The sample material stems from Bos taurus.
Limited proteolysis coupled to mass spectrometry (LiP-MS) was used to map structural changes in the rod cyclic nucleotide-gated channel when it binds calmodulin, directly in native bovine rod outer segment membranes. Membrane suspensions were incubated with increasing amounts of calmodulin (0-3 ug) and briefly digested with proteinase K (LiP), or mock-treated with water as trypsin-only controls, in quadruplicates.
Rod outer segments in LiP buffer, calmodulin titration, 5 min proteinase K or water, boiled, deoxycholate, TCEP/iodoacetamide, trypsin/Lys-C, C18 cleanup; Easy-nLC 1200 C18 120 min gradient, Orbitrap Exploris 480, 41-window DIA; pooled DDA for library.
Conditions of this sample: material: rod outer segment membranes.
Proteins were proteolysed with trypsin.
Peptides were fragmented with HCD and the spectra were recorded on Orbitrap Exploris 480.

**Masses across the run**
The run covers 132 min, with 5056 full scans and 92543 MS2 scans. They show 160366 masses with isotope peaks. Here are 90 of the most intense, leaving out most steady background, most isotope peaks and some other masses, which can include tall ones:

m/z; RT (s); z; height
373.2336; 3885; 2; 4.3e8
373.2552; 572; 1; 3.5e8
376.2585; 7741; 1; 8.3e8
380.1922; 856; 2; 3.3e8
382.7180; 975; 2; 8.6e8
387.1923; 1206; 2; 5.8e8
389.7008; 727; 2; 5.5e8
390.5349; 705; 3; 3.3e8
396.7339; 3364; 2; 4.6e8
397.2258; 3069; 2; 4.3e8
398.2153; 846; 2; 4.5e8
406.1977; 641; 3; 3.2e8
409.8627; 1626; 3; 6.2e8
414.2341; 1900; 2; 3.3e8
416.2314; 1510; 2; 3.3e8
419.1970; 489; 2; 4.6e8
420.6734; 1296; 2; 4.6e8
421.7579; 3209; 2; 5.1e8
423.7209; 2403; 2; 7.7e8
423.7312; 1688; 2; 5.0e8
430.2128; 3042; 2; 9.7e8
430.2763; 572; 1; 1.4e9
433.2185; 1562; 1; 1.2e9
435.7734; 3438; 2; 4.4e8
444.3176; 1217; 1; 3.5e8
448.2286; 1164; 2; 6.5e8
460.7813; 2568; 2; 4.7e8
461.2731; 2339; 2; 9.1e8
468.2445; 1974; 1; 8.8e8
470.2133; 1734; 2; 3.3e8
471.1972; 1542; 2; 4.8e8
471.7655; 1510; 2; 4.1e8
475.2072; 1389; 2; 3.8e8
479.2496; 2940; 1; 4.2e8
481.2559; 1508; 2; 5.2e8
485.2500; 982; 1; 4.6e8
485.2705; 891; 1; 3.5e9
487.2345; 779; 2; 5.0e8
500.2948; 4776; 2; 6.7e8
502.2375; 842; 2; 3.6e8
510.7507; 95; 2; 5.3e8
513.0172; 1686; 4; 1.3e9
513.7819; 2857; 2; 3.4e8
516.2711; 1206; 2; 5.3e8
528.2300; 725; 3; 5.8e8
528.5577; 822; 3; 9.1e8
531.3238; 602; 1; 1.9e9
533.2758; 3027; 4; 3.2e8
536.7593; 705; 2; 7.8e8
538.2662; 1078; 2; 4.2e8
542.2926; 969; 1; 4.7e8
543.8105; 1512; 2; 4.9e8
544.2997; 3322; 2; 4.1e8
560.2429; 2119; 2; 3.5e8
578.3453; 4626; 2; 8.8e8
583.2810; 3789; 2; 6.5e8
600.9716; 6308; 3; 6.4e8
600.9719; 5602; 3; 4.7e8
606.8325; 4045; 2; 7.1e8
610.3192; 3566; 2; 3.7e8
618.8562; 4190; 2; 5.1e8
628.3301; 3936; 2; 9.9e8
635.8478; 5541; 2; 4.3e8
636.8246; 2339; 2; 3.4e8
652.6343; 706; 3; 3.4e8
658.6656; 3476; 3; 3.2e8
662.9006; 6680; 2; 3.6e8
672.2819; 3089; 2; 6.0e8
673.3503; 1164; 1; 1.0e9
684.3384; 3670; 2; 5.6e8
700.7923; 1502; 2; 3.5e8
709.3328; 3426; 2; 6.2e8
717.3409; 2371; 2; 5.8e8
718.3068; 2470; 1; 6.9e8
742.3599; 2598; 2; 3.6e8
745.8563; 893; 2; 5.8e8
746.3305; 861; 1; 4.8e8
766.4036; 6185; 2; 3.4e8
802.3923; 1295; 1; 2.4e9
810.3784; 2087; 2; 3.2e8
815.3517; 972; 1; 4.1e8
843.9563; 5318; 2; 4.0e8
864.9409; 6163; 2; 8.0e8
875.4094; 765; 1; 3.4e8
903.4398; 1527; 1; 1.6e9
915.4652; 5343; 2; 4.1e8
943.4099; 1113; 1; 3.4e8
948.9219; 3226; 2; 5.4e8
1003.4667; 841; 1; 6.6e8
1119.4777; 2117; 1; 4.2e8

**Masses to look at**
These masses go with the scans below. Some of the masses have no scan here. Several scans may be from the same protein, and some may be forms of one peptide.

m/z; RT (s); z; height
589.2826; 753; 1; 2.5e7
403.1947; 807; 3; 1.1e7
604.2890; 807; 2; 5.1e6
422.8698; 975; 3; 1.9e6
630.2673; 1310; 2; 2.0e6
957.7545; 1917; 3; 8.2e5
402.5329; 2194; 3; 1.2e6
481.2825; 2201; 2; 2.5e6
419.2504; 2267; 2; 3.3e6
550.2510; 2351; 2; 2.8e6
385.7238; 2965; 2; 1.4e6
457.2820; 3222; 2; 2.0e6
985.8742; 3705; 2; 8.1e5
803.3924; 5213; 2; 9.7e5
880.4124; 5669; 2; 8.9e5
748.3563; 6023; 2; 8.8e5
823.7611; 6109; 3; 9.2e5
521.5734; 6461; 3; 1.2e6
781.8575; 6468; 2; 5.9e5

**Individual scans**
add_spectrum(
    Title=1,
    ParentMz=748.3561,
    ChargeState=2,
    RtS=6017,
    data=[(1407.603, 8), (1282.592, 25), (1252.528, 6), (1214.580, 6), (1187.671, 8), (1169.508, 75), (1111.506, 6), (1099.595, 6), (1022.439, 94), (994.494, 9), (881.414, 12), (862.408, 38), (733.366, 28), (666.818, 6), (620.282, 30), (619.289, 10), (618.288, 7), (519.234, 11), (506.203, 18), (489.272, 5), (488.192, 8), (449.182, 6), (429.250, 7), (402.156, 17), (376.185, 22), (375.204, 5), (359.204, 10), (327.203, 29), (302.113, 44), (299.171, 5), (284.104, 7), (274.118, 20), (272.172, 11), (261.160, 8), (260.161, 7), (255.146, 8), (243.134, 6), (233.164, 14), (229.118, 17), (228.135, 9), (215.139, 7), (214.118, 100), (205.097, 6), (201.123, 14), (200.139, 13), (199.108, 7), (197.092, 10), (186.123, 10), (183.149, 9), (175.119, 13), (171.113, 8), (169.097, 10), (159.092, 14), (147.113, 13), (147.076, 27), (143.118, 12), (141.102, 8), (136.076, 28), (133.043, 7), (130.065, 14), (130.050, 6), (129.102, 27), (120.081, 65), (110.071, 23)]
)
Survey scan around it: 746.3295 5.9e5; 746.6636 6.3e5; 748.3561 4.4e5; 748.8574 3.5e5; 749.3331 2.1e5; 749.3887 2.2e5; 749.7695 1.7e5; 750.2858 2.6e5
Proposed peptide: VNLFC(cam)ELTC(cam)SPR
Confidence in the match: high
Could also be: -
From: NPC intracellular cholesterol transporter 1 (NPC1, A0A3Q1NDF8)
Assigned peaks: F immonium (120.081), C(cam) immonium (133.043), y1+ (175.119), a2+ (186.123), b2-NH3+ (197.092), int NL-CO (200.139), b2+ (214.118), int LT (215.139), int NL (228.135), int LF-CO (233.164), int EL (243.134), y2-NH3+ (255.146), int LF (261.160), y2+ (272.172), b3+ (327.203), y3+ (359.204), int NLF (375.204), y4+ (519.234), y5+ (620.282), y6+ (733.366), y7+ (862.408), y8+ (1022.439), y9+ (1169.508), y10+ (1282.592)

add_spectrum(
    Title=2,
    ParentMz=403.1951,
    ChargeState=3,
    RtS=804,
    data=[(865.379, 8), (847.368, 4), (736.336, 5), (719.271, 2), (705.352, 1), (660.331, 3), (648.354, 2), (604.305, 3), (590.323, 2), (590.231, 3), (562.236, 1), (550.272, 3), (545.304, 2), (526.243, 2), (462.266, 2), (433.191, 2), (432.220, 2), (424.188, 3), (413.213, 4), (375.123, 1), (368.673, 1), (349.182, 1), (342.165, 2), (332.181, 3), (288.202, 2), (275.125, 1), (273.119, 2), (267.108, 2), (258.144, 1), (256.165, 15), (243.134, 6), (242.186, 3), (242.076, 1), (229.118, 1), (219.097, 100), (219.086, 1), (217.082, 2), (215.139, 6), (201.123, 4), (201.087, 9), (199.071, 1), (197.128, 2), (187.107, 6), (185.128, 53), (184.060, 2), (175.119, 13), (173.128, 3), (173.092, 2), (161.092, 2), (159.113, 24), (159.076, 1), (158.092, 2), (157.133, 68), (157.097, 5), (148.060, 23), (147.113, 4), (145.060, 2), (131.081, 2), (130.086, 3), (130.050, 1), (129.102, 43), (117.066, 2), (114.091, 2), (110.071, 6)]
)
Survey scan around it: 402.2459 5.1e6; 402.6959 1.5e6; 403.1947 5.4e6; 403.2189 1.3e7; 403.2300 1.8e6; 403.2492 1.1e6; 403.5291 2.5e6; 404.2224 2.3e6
Proposed peptide: GVSVEGEHHEK
Confidence in the match: fairly high
Could also be: -
From: Protein lin-7 homolog A (LIN7A, Q32LM6) (or a close relative)
Assigned peaks: H immonium (110.071), a2+ (129.102), y1-NH3+ (130.086), y1+ (147.113), b2+ (157.097), y2-H2O+ (258.144), y6++ (368.673), y3+ (413.213), y7-H2O++ (424.188), y7++ (433.191), y9++ (526.243), y4+ (550.272), y6+ (736.336), y7-H2O+ (847.368), y7+ (865.379)

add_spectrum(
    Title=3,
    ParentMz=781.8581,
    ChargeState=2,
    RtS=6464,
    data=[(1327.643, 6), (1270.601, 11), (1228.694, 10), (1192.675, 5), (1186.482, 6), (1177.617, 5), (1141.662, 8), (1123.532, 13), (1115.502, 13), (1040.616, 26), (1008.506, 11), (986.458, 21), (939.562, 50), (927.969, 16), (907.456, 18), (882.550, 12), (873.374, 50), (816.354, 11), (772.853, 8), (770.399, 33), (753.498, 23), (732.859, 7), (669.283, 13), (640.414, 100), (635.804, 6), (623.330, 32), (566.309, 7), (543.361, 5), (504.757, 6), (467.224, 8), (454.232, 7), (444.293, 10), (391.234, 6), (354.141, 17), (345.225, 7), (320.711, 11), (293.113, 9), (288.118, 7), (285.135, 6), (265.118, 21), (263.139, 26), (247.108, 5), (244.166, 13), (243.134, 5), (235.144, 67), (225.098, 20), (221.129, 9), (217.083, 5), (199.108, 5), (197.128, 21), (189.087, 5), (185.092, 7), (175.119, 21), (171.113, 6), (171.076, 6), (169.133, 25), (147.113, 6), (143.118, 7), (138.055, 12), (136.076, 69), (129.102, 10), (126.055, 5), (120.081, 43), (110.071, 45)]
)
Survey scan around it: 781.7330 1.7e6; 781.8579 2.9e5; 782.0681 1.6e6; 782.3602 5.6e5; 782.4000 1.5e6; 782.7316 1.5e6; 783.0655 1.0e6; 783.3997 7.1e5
Proposed peptide: EYFDTHFGPFFR
Confidence in the match: high
Could also be: -
From: NPC intracellular cholesterol transporter 1 (NPC1, A0A3Q1NDF8)
Assigned peaks: H immonium (110.071), F immonium (120.081), Y immonium (136.076), y1+ (175.119), a2+ (265.118), b2+ (293.113), int DTH (354.141), y7++ (454.232), y8++ (504.757), y4+ (566.309), y5+ (623.330), y10++ (635.804), y6+ (770.399), parent-H2O++ (772.853), y7+ (907.456), y8+ (1008.506), y9+ (1123.532), y10+ (1270.601)

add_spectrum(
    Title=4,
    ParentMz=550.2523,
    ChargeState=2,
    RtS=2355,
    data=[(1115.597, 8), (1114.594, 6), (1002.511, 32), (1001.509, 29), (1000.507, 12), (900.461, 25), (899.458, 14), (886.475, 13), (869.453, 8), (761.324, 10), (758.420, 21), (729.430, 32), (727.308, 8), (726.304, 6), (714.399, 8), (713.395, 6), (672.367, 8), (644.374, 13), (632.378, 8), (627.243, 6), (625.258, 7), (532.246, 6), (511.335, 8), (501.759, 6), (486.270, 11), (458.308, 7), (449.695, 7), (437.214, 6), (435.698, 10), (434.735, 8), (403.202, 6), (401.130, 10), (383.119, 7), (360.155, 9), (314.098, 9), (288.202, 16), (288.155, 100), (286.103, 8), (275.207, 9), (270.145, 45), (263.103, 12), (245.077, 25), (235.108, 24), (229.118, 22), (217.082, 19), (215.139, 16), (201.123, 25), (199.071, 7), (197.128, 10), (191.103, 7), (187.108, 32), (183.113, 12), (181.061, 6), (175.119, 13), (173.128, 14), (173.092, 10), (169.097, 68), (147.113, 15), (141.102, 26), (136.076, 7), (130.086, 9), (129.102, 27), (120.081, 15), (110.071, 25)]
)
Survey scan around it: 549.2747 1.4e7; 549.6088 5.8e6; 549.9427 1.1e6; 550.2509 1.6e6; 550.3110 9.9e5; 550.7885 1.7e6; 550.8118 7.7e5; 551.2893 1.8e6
Proposed peptide: none found

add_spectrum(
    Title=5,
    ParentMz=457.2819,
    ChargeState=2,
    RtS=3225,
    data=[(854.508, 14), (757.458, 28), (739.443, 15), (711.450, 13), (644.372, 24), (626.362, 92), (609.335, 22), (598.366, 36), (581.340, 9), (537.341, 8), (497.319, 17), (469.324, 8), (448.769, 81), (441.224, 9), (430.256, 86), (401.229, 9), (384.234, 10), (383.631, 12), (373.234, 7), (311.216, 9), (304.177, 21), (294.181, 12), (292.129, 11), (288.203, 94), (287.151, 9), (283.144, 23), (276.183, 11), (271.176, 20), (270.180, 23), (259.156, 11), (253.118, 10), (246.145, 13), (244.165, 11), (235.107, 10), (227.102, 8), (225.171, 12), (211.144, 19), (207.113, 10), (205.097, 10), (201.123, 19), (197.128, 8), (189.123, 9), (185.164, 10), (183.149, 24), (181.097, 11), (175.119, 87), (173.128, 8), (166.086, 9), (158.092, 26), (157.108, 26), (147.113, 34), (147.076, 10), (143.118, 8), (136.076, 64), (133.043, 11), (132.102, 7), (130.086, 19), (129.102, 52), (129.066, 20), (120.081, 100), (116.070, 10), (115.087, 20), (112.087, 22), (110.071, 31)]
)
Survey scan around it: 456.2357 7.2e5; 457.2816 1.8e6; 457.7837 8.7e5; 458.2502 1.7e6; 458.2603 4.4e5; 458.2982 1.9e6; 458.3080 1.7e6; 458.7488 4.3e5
Proposed peptide: RINLELR
Confidence in the match: high
Could also be: -
From: Acidic leucine-rich nuclear phosphoprotein 32 family member (ANP32E, Q0VCH0)
Assigned peaks: R-NH3 immonium (112.087), y1-H2O+ (157.108), y1-NH3+ (158.092), y1+ (175.119), y2-NH3+ (271.176), y2+ (288.203), b3+ (384.234), parent-NH3++ (448.769), a4+ (469.324), b4+ (497.319), a5+ (598.366), b5-NH3+ (609.335), b5+ (626.362), y5+ (644.372), a6+ (711.450), b6+ (739.443), y6+ (757.458)

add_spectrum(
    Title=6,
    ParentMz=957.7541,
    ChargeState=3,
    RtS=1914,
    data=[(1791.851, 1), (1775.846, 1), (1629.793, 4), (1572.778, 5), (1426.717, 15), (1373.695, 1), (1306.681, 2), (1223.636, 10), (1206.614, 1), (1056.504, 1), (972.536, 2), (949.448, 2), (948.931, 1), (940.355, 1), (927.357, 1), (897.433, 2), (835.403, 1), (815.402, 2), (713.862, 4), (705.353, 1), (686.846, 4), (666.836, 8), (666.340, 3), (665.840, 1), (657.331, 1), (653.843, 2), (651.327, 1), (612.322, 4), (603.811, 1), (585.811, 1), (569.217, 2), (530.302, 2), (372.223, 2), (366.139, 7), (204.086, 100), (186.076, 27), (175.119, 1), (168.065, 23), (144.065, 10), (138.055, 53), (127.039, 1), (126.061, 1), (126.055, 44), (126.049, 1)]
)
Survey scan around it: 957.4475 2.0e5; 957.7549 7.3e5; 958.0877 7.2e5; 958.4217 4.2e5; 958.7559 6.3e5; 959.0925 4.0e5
Proposed peptide: N(HexNAc5Hex3Fuc1)HTLEVSAPQK
Confidence in the match: fairly high
Could also be: -
From: Tyrosine-protein phosphatase non-receptor type substrate 1 (SIRPA, O46631)
Assigned peaks: oxonium HexNAc fragment (138.055), oxonium HexNAc fragment (144.065), oxonium HexNAc-2H2O (168.065), oxonium HexNAc-H2O (186.076), oxonium HexNAc (204.086), oxonium HexHexNAc (366.139), y3+ (372.223), y5+ (530.302), Y0++ (612.322), Y1++ (713.862), Y2++ (815.402), b8-NH3+ (835.403), y9+ (972.536), Y0+ (1223.636), Y1+ (1426.717), Y1+Fuc+ (1572.778), Y2+ (1629.793), Y2+Fuc+ (1775.846), Y3+ (1791.851)

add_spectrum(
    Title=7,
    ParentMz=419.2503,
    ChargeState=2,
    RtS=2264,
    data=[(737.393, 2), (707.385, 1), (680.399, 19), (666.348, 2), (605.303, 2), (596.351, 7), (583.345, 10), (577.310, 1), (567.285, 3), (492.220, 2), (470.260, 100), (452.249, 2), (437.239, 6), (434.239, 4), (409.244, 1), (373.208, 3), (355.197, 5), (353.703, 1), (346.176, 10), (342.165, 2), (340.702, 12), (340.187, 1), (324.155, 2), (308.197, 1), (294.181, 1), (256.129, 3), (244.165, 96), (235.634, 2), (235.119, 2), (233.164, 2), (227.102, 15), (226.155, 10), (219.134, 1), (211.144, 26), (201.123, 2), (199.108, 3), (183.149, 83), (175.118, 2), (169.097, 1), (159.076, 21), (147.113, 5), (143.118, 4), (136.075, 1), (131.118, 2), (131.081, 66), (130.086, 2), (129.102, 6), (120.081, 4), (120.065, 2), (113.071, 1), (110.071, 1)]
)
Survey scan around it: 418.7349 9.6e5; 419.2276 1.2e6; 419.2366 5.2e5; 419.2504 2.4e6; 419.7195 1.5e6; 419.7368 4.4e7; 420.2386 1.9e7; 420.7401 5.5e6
Proposed peptide: PVPGLEPK isolated at M+1
Confidence in the match: very low
Could also be: LQGGPPLR (very low)
Another sequence also explains some of the peaks.
Assigned peaks for the first candidate: y1-H2O+ (129.102), y1-NH3+ (130.086), y1+ (147.113), y2-H2O+ (226.155), y2+ (244.165), b3+ (294.181), y3-H2O+ (355.197), y3+ (373.208)

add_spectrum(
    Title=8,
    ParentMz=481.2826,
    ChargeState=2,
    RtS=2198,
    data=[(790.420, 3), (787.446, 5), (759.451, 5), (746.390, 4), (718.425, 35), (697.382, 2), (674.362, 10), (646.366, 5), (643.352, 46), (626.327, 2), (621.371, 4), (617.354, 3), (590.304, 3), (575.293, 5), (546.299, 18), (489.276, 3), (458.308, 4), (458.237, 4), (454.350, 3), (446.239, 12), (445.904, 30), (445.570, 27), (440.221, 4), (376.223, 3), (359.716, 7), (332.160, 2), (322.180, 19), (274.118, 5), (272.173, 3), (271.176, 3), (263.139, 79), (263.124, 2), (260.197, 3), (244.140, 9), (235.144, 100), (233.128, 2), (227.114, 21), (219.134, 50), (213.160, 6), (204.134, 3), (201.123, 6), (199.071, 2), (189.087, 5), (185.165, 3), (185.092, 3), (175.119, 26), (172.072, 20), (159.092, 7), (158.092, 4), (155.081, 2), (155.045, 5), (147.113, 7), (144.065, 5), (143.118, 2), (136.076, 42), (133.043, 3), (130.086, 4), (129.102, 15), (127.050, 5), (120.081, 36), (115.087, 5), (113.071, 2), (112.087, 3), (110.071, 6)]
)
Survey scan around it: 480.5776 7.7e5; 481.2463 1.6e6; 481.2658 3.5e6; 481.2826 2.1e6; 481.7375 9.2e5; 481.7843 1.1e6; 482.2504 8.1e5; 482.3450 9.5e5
Proposed peptide: SRPYAVLR
Confidence in the match: high
Could also be: -
From: Uncharacterized protein (E1BJ82)
Assigned peaks: R-NH3 immonium (112.087), Y immonium (136.076), y1-NH3+ (158.092), y1+ (175.119), b2-NH3+ (227.114), b2+ (244.140), y2-NH3+ (271.176), int PYA (332.160), y6++ (359.716), y4+ (458.308), b5+ (575.293), y5+ (621.371), a6+ (646.366), b6+ (674.362), y6+ (718.425), a7+ (759.451), b7+ (787.446)

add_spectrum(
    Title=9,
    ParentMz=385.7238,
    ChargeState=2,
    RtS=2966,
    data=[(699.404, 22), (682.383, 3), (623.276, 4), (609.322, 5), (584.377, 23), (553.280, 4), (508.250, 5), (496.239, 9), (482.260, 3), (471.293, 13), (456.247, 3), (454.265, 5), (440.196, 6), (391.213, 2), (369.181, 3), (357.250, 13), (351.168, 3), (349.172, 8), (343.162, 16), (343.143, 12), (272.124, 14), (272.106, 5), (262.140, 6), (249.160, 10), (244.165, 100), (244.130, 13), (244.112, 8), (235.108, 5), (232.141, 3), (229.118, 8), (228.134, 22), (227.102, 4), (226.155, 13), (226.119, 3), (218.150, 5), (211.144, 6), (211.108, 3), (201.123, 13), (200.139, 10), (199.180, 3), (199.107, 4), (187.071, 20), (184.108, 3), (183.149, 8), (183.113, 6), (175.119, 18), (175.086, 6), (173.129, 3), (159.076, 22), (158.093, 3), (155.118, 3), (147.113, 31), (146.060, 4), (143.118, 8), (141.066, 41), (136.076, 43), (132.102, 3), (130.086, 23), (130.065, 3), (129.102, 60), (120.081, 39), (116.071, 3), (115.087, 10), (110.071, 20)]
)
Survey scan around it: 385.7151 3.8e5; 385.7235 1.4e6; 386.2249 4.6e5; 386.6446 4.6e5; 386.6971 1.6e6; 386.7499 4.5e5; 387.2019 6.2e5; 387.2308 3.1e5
Proposed peptide: ADLNLPK
Confidence in the match: high
Could also be: -
From: Tyrosine-protein phosphatase non-receptor type substrate 1 (SIRPA, O46631)
Assigned peaks: y1-H2O+ (129.102), y1-NH3+ (130.086), y1+ (147.113), a2+ (159.076), b2+ (187.071), y2-H2O+ (226.155), y2+ (244.165), int DLN (343.162), y3+ (357.250), y4-NH3+ (454.265), int DLNL (456.247), y4+ (471.293), y5+ (584.377), y6-NH3+ (682.383), y6+ (699.404)

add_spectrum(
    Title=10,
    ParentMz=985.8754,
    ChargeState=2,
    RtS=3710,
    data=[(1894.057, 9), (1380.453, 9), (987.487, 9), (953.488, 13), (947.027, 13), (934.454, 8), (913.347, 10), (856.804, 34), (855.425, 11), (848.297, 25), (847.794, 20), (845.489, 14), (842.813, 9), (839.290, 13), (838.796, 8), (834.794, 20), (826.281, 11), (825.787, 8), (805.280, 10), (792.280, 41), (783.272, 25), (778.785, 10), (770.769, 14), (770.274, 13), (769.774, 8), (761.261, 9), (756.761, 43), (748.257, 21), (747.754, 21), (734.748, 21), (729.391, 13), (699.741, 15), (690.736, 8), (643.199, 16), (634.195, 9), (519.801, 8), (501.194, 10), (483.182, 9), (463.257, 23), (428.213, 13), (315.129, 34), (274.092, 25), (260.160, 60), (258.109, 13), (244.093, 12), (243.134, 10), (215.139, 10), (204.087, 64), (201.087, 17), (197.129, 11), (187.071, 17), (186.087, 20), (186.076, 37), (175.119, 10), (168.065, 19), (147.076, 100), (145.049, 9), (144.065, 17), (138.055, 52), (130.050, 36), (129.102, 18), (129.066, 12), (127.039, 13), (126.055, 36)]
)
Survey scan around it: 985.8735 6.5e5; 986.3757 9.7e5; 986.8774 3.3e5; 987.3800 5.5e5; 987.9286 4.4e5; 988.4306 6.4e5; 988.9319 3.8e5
Proposed peptide: no confident match

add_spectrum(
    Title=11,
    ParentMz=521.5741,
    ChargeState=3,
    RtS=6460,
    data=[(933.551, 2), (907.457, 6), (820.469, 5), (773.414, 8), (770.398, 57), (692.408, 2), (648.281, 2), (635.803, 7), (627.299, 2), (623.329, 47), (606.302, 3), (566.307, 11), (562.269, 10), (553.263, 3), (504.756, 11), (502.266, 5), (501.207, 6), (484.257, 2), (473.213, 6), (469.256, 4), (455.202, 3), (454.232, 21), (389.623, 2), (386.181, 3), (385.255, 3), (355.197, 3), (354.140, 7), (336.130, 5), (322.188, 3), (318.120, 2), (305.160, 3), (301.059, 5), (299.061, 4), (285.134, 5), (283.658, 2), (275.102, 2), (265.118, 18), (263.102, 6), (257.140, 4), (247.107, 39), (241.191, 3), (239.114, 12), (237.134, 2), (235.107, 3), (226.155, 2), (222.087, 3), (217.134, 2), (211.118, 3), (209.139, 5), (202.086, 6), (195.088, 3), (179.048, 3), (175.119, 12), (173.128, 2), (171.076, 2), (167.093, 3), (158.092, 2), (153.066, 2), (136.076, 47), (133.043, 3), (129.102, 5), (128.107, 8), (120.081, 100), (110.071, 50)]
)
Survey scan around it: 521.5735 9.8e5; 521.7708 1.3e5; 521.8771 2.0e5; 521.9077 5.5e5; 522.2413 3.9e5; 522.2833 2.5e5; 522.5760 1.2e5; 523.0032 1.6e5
Same neutral mass as scan 3, at another charge and at about the same time. The peaks in common include that scan's y1+, y4+, y5+, y6+, y7+, y7++, y8++ and y10++.
Proposed peptide: EYFDTHFGPFFR
Confidence in the match: high
Could also be: -
From: NPC intracellular cholesterol transporter 1 (NPC1, A0A3Q1NDF8)
Assigned peaks: H immonium (110.071), F immonium (120.081), Y immonium (136.076), y1-NH3+ (158.092), y1+ (175.119), int TH-CO (211.118), int FD-CO (235.107), int TH (239.114), int HF-CO (257.140), int FD (263.102), a2+ (265.118), b2-H2O+ (275.102), y4++ (283.658), int HF (285.134), y2-NH3+ (305.160), y2+ (322.188), int DTH-H2O (336.130), int DTH (354.140), int THF (386.181), y7++ (454.232), y3+ (469.256), int FDTH (501.207), y8++ (504.756), y9-H2O++ (553.263), y9++ (562.269), y4+ (566.307), y5-NH3+ (606.302), y5+ (623.329), y10++ (635.803), y6+ (770.398), y7+ (907.457)

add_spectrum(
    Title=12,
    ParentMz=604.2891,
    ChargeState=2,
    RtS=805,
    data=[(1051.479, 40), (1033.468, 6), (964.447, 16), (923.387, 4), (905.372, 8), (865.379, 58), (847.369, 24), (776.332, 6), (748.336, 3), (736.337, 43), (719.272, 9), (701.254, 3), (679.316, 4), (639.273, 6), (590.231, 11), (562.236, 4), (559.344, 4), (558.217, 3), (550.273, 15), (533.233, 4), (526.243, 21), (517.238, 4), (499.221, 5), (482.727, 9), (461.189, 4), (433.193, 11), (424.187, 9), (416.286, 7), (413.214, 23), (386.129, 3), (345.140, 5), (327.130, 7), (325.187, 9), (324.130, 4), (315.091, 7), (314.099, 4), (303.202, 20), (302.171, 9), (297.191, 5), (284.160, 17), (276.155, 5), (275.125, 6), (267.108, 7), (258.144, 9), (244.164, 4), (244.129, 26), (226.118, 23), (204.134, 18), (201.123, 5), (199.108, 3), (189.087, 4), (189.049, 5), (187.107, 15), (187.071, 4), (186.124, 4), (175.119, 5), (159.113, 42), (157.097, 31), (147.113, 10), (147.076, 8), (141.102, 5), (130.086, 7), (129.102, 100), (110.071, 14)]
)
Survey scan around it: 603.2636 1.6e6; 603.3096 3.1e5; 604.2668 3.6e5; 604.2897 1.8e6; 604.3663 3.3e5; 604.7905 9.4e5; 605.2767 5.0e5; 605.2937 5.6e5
Same neutral mass as scan 2, in a different charge state and at about the same time. The peaks in common include scan 2's b2+, y1+, y3+, y4+, y6+, y7+, y7++ and y9++.
Proposed peptide: GVSVEGEHHEK
Confidence in the match: high
Could also be: -
From: Protein lin-7 homolog A (LIN7A, Q32LM6) (or a close relative)
Assigned peaks: H immonium (110.071), a2+ (129.102), y1-NH3+ (130.086), y1+ (147.113), b2+ (157.097), int VS-CO (159.113), int EG (187.071), int VS (187.107), b3-H2O+ (226.118), b3+ (244.129), y2-H2O+ (258.144), int EH (267.108), int HH (275.125), y2+ (276.155), int GEH (324.130), b4-H2O+ (325.187), y3+ (413.214), y7-H2O++ (424.187), y7++ (433.193), int GEHH (461.189), y8++ (482.727), y9-H2O++ (517.238), y9++ (526.243), y4+ (550.273), y5+ (679.316), y6+ (736.337), y7-H2O+ (847.369), y7+ (865.379), y8+ (964.447), y9-H2O+ (1033.468), y9+ (1051.479)

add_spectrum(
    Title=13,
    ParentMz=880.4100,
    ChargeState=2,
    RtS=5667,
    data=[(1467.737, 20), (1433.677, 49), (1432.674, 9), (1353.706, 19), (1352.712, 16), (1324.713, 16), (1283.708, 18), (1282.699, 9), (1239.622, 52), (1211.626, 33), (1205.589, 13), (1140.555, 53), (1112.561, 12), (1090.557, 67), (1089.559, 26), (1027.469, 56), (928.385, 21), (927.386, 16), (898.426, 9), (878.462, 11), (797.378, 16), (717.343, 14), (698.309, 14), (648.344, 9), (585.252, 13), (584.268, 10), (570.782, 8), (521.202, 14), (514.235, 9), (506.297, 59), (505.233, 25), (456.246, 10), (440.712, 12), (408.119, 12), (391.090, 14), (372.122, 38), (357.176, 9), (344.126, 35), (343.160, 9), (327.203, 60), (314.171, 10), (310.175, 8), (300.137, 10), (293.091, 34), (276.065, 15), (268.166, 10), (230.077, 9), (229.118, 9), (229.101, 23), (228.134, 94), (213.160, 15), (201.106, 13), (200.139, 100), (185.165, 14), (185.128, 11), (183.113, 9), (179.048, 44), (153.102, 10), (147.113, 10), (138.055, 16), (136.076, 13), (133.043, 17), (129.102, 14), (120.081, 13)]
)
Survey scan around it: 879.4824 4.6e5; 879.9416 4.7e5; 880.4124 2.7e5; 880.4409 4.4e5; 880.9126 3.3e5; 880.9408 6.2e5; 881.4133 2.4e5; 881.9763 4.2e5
Proposed peptide: DRAPEEVTELVLDNC(cam)
Confidence in the match: high
Could also be: -
From: Acidic leucine-rich nuclear phosphoprotein 32 family member (ANP32E, Q0VCH0)
Assigned peaks: C(cam) immonium (133.043), y1+ (179.048), y2-NH3+ (276.065), y2+ (293.091), int LDN (343.160), y3-NH3+ (391.090), y3+ (408.119), b8-H2O++ (440.712), b9-H2O++ (505.233), b9++ (514.235), y4+ (521.202), b10++ (570.782), b6+ (698.309), b7+ (797.378), b8+ (898.426), b9+ (1027.469), a10+ (1112.561), b10+ (1140.555), a11+ (1211.626), b11+ (1239.622), a12+ (1324.713), b12+ (1352.712), b12+ M+1 (1353.706), b13+ (1467.737)

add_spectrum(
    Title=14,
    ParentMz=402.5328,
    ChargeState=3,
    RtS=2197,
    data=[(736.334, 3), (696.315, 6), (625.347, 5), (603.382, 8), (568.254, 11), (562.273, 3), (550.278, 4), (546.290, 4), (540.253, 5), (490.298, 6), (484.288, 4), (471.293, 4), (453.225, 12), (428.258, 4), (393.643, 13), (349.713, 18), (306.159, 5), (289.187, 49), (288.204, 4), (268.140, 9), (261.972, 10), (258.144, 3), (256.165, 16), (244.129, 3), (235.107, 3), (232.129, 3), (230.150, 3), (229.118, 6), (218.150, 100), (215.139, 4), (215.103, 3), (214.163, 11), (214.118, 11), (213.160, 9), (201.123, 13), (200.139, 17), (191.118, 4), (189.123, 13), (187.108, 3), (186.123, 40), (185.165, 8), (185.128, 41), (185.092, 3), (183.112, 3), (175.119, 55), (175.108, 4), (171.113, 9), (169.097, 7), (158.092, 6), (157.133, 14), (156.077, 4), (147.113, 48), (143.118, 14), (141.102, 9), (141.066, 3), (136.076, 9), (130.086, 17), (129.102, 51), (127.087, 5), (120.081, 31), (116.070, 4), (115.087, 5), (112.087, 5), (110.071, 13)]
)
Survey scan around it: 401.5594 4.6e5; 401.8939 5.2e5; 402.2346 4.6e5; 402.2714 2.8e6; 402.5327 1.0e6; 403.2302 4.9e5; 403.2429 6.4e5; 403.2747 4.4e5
Proposed peptide: QRPQGADFMR
Confidence in the match: high
Could also be: -
From: NPC intracellular cholesterol transporter 1 (NPC1, A0A3Q1NDF8)
Assigned peaks: R-NH3 immonium (112.087), F immonium (120.081), y1-NH3+ (158.092), y1+ (175.119), b2-NH3+ (268.140), y2+ (306.159), y3+ (453.225), b5-NH3+ (550.278), y4+ (568.254), y6+ (696.315), b7-NH3+ (736.334)

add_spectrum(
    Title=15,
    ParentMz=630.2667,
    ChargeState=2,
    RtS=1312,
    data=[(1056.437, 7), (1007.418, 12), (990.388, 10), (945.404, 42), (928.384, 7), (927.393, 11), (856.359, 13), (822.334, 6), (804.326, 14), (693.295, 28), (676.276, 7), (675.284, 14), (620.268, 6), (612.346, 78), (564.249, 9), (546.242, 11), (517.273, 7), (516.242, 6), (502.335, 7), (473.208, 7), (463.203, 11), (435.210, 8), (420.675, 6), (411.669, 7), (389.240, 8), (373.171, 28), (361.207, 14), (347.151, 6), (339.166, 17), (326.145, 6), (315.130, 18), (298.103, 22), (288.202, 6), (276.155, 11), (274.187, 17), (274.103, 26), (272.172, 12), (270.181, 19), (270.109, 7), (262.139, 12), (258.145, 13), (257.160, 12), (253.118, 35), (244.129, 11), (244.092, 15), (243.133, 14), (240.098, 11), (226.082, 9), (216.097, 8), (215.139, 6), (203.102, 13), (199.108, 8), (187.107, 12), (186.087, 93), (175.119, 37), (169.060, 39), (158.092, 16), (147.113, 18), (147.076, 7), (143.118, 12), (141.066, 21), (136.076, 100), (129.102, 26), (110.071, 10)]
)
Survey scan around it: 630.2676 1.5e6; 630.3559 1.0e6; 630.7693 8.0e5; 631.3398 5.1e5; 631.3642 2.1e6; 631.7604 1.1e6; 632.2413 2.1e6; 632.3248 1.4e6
Proposed peptide: ANEPNNHTEYA
Confidence in the match: low
Could also be: -
From: Tyrosine-protein phosphatase non-receptor type substrate 1 (SIRPA, O46631), if the peptide is right
Assigned peaks: H immonium (110.071), Y immonium (136.076), a2+ (158.092), b2-NH3+ (169.060), b2+ (186.087), y2+ (253.118), b3-NH3+ (298.103), b3+ (315.130), int PNN (326.145), int PNNH (463.203), y8++ (473.208), int PNNHT (564.249), y5+ (620.268), int PNNHTE (693.295), y8-H2O+ (927.393), y8-NH3+ (928.384), y8+ (945.404), b9-NH3+ (990.388), b9+ (1007.418), y9-H2O+ (1056.437)

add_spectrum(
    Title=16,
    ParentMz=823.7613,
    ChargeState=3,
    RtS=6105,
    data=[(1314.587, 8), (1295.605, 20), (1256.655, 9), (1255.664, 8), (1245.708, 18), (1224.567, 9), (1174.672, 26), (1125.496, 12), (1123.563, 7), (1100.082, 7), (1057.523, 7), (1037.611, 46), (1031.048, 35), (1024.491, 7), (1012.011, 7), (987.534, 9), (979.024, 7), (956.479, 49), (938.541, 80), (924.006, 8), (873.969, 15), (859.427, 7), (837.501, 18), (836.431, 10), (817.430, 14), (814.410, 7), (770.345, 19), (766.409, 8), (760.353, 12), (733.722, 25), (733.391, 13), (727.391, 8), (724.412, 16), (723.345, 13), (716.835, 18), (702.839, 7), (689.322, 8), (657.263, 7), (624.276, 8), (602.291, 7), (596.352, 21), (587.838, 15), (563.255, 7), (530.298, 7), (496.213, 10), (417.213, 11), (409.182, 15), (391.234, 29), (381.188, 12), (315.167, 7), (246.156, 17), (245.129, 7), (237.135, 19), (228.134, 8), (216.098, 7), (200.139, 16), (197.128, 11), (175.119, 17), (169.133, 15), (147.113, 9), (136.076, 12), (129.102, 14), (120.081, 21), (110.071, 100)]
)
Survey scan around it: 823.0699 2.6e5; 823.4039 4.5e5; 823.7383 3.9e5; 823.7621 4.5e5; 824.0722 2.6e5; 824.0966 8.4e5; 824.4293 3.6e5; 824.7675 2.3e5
Proposed peptide: GDVHSQVIC(cam)EVAHVTLQGGPPLR
Confidence in the match: high
Could also be: -
From: Tyrosine-protein phosphatase non-receptor type substrate 1 (SIRPA, O46631)
Assigned peaks: H immonium (110.071), y1+ (175.119), int QV-CO (200.139), int SQ (216.098), int QV (228.134), int VH (237.135), int SQV (315.167), a4+ (381.188), b4+ (409.182), b5+ (496.213), b10++ (563.255), y11++ (587.838), y6+ (596.352), b6+ (624.276), b13++ (716.835), b7+ (723.345), y7+ (724.412), y20+++ (733.391), y20+++ M+1 (733.722), y21+++ (766.409), y15++ (817.430), b8+ (836.431), y8+ (837.501), y16++ (873.969), y9+ (938.541), y18-NH3++ (979.024), y18++ (987.534), y19++ (1031.048), y10+ (1037.611), b10+ (1125.496), y11+ (1174.672), b11+ (1224.567), y12+ (1245.708), b12+ (1295.605)

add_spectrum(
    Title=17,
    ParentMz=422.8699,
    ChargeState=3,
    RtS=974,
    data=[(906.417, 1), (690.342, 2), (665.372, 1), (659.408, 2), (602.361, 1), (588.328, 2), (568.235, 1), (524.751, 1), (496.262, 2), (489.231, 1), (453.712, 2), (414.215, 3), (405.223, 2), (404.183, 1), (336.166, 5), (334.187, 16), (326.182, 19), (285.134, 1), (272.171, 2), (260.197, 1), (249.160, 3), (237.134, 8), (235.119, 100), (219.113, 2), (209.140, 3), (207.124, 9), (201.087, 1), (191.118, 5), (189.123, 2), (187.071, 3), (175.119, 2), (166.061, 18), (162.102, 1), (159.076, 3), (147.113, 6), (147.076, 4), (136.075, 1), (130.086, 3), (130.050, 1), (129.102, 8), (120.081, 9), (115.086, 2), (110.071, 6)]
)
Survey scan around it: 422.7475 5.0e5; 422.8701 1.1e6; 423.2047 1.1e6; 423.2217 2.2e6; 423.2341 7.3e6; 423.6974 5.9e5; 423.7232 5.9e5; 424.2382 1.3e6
Proposed peptide: AFAASEGHSHPR
Confidence in the match: fairly high
Could also be: -
From: Protein lin-7 homolog A (LIN7A, Q32LM6) (or a close relative)
Assigned peaks: H immonium (110.071), F immonium (120.081), y1+ (175.119), a2+ (191.118), b2+ (219.113), y2+ (272.171), y8++ (453.712), y9++ (489.231), y4+ (496.262), y10++ (524.751), y6+ (690.342), y8+ (906.417)

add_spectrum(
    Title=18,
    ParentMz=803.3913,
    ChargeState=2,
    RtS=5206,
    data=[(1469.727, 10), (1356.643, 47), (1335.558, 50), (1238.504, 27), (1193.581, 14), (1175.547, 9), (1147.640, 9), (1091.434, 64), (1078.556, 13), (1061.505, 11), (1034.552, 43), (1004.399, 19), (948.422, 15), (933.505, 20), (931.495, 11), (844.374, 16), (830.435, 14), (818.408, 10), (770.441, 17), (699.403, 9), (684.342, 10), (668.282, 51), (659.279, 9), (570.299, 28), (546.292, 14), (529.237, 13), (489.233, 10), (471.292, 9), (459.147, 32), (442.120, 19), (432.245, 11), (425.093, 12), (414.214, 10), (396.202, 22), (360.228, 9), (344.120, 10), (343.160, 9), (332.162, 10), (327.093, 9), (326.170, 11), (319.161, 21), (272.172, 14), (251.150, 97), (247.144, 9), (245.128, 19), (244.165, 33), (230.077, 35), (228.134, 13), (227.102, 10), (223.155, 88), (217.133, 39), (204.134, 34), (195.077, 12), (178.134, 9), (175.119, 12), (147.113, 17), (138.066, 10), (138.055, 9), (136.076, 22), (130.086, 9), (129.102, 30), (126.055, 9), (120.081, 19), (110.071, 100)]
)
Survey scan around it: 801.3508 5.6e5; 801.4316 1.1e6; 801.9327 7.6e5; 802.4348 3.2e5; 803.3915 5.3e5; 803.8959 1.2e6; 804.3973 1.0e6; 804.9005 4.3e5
Relative to scan 9, the neutral mass is about 835.34 Da heavier. Shared peaks include scan 9's y1+, y2+, y4+ and y6+.
Proposed peptide: DNNDITYADLNLPK
Confidence in the match: high
Could also be: -
From: Tyrosine-protein phosphatase non-receptor type substrate 1 (SIRPA, O46631)
Assigned peaks: y1-H2O+ (129.102), y1-NH3+ (130.086), Y immonium (136.076), y1+ (147.113), b2+ (230.077), y2+ (244.165), b3-NH3+ (327.093), int NDI (343.160), b3+ (344.120), b4-NH3+ (442.120), b4+ (459.147), y4+ (471.292), y6+ (699.403), y7+ (770.441), y8+ (933.505), b9-H2O+ (1004.399), y9+ (1034.552), y10+ (1147.640)

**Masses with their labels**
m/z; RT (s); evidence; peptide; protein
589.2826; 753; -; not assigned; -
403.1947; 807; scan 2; GVSVEGEHHEK; LIN7A (or a close relative)
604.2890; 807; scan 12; GVSVEGEHHEK; LIN7A (or a close relative)
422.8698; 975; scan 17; AFAASEGHSHPR; LIN7A (or a close relative)
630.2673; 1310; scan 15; ANEPNNHTEYA (uncertain); SIRPA, if the peptide is right
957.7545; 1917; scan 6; N(HexNAc5Hex3Fuc1)HTLEVSAPQK; SIRPA
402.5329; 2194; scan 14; QRPQGADFMR; NPC1
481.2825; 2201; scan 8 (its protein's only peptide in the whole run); SRPYAVLR; Uncharacterized protein (E1BJ82) (rests on one peptide)
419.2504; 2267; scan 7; PVPGLEPK isolated at M+1 (only a guess); -
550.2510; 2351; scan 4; not assigned; -
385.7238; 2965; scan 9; ADLNLPK; SIRPA
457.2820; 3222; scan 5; RINLELR; ANP32E
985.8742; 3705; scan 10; not assigned; -
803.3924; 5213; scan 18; DNNDITYADLNLPK; SIRPA
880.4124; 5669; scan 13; DRAPEEVTELVLDNC(cam); ANP32E
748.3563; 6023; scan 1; VNLFC(cam)ELTC(cam)SPR; NPC1
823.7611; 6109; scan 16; GDVHSQVIC(cam)EVAHVTLQGGPPLR; SIRPA
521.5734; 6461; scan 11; EYFDTHFGPFFR; NPC1
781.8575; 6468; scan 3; EYFDTHFGPFFR; NPC1

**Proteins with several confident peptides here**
- Scans 1, 3, 11 and 14: 3 peptides of NPC intracellular cholesterol transporter 1 (NPC1, A0A3Q1NDF8). These scans cover residues 105-116, 393-404 and 988-997 of its 1291 residues.
- Scans 2, 12 and 17: 2 peptides of Protein lin-7 homolog A (LIN7A, Q32LM6). These scans cover residues 96-107 and 160-170 of its 233 residues. Each could also come from a close relative.
- Scans 5 and 13: 2 peptides of Acidic leucine-rich nuclear phosphoprotein 32 family member (ANP32E, Q0VCH0). These scans cover residues 6-27 of its 263 residues.
- Scans 6, 9, 16 and 18: 4 peptides of Tyrosine-protein phosphatase non-receptor type substrate 1 (SIRPA, O46631). These scans cover residues 220-242, 344-354 and 425-438 of its 506 residues. Scan 15 may belong here too.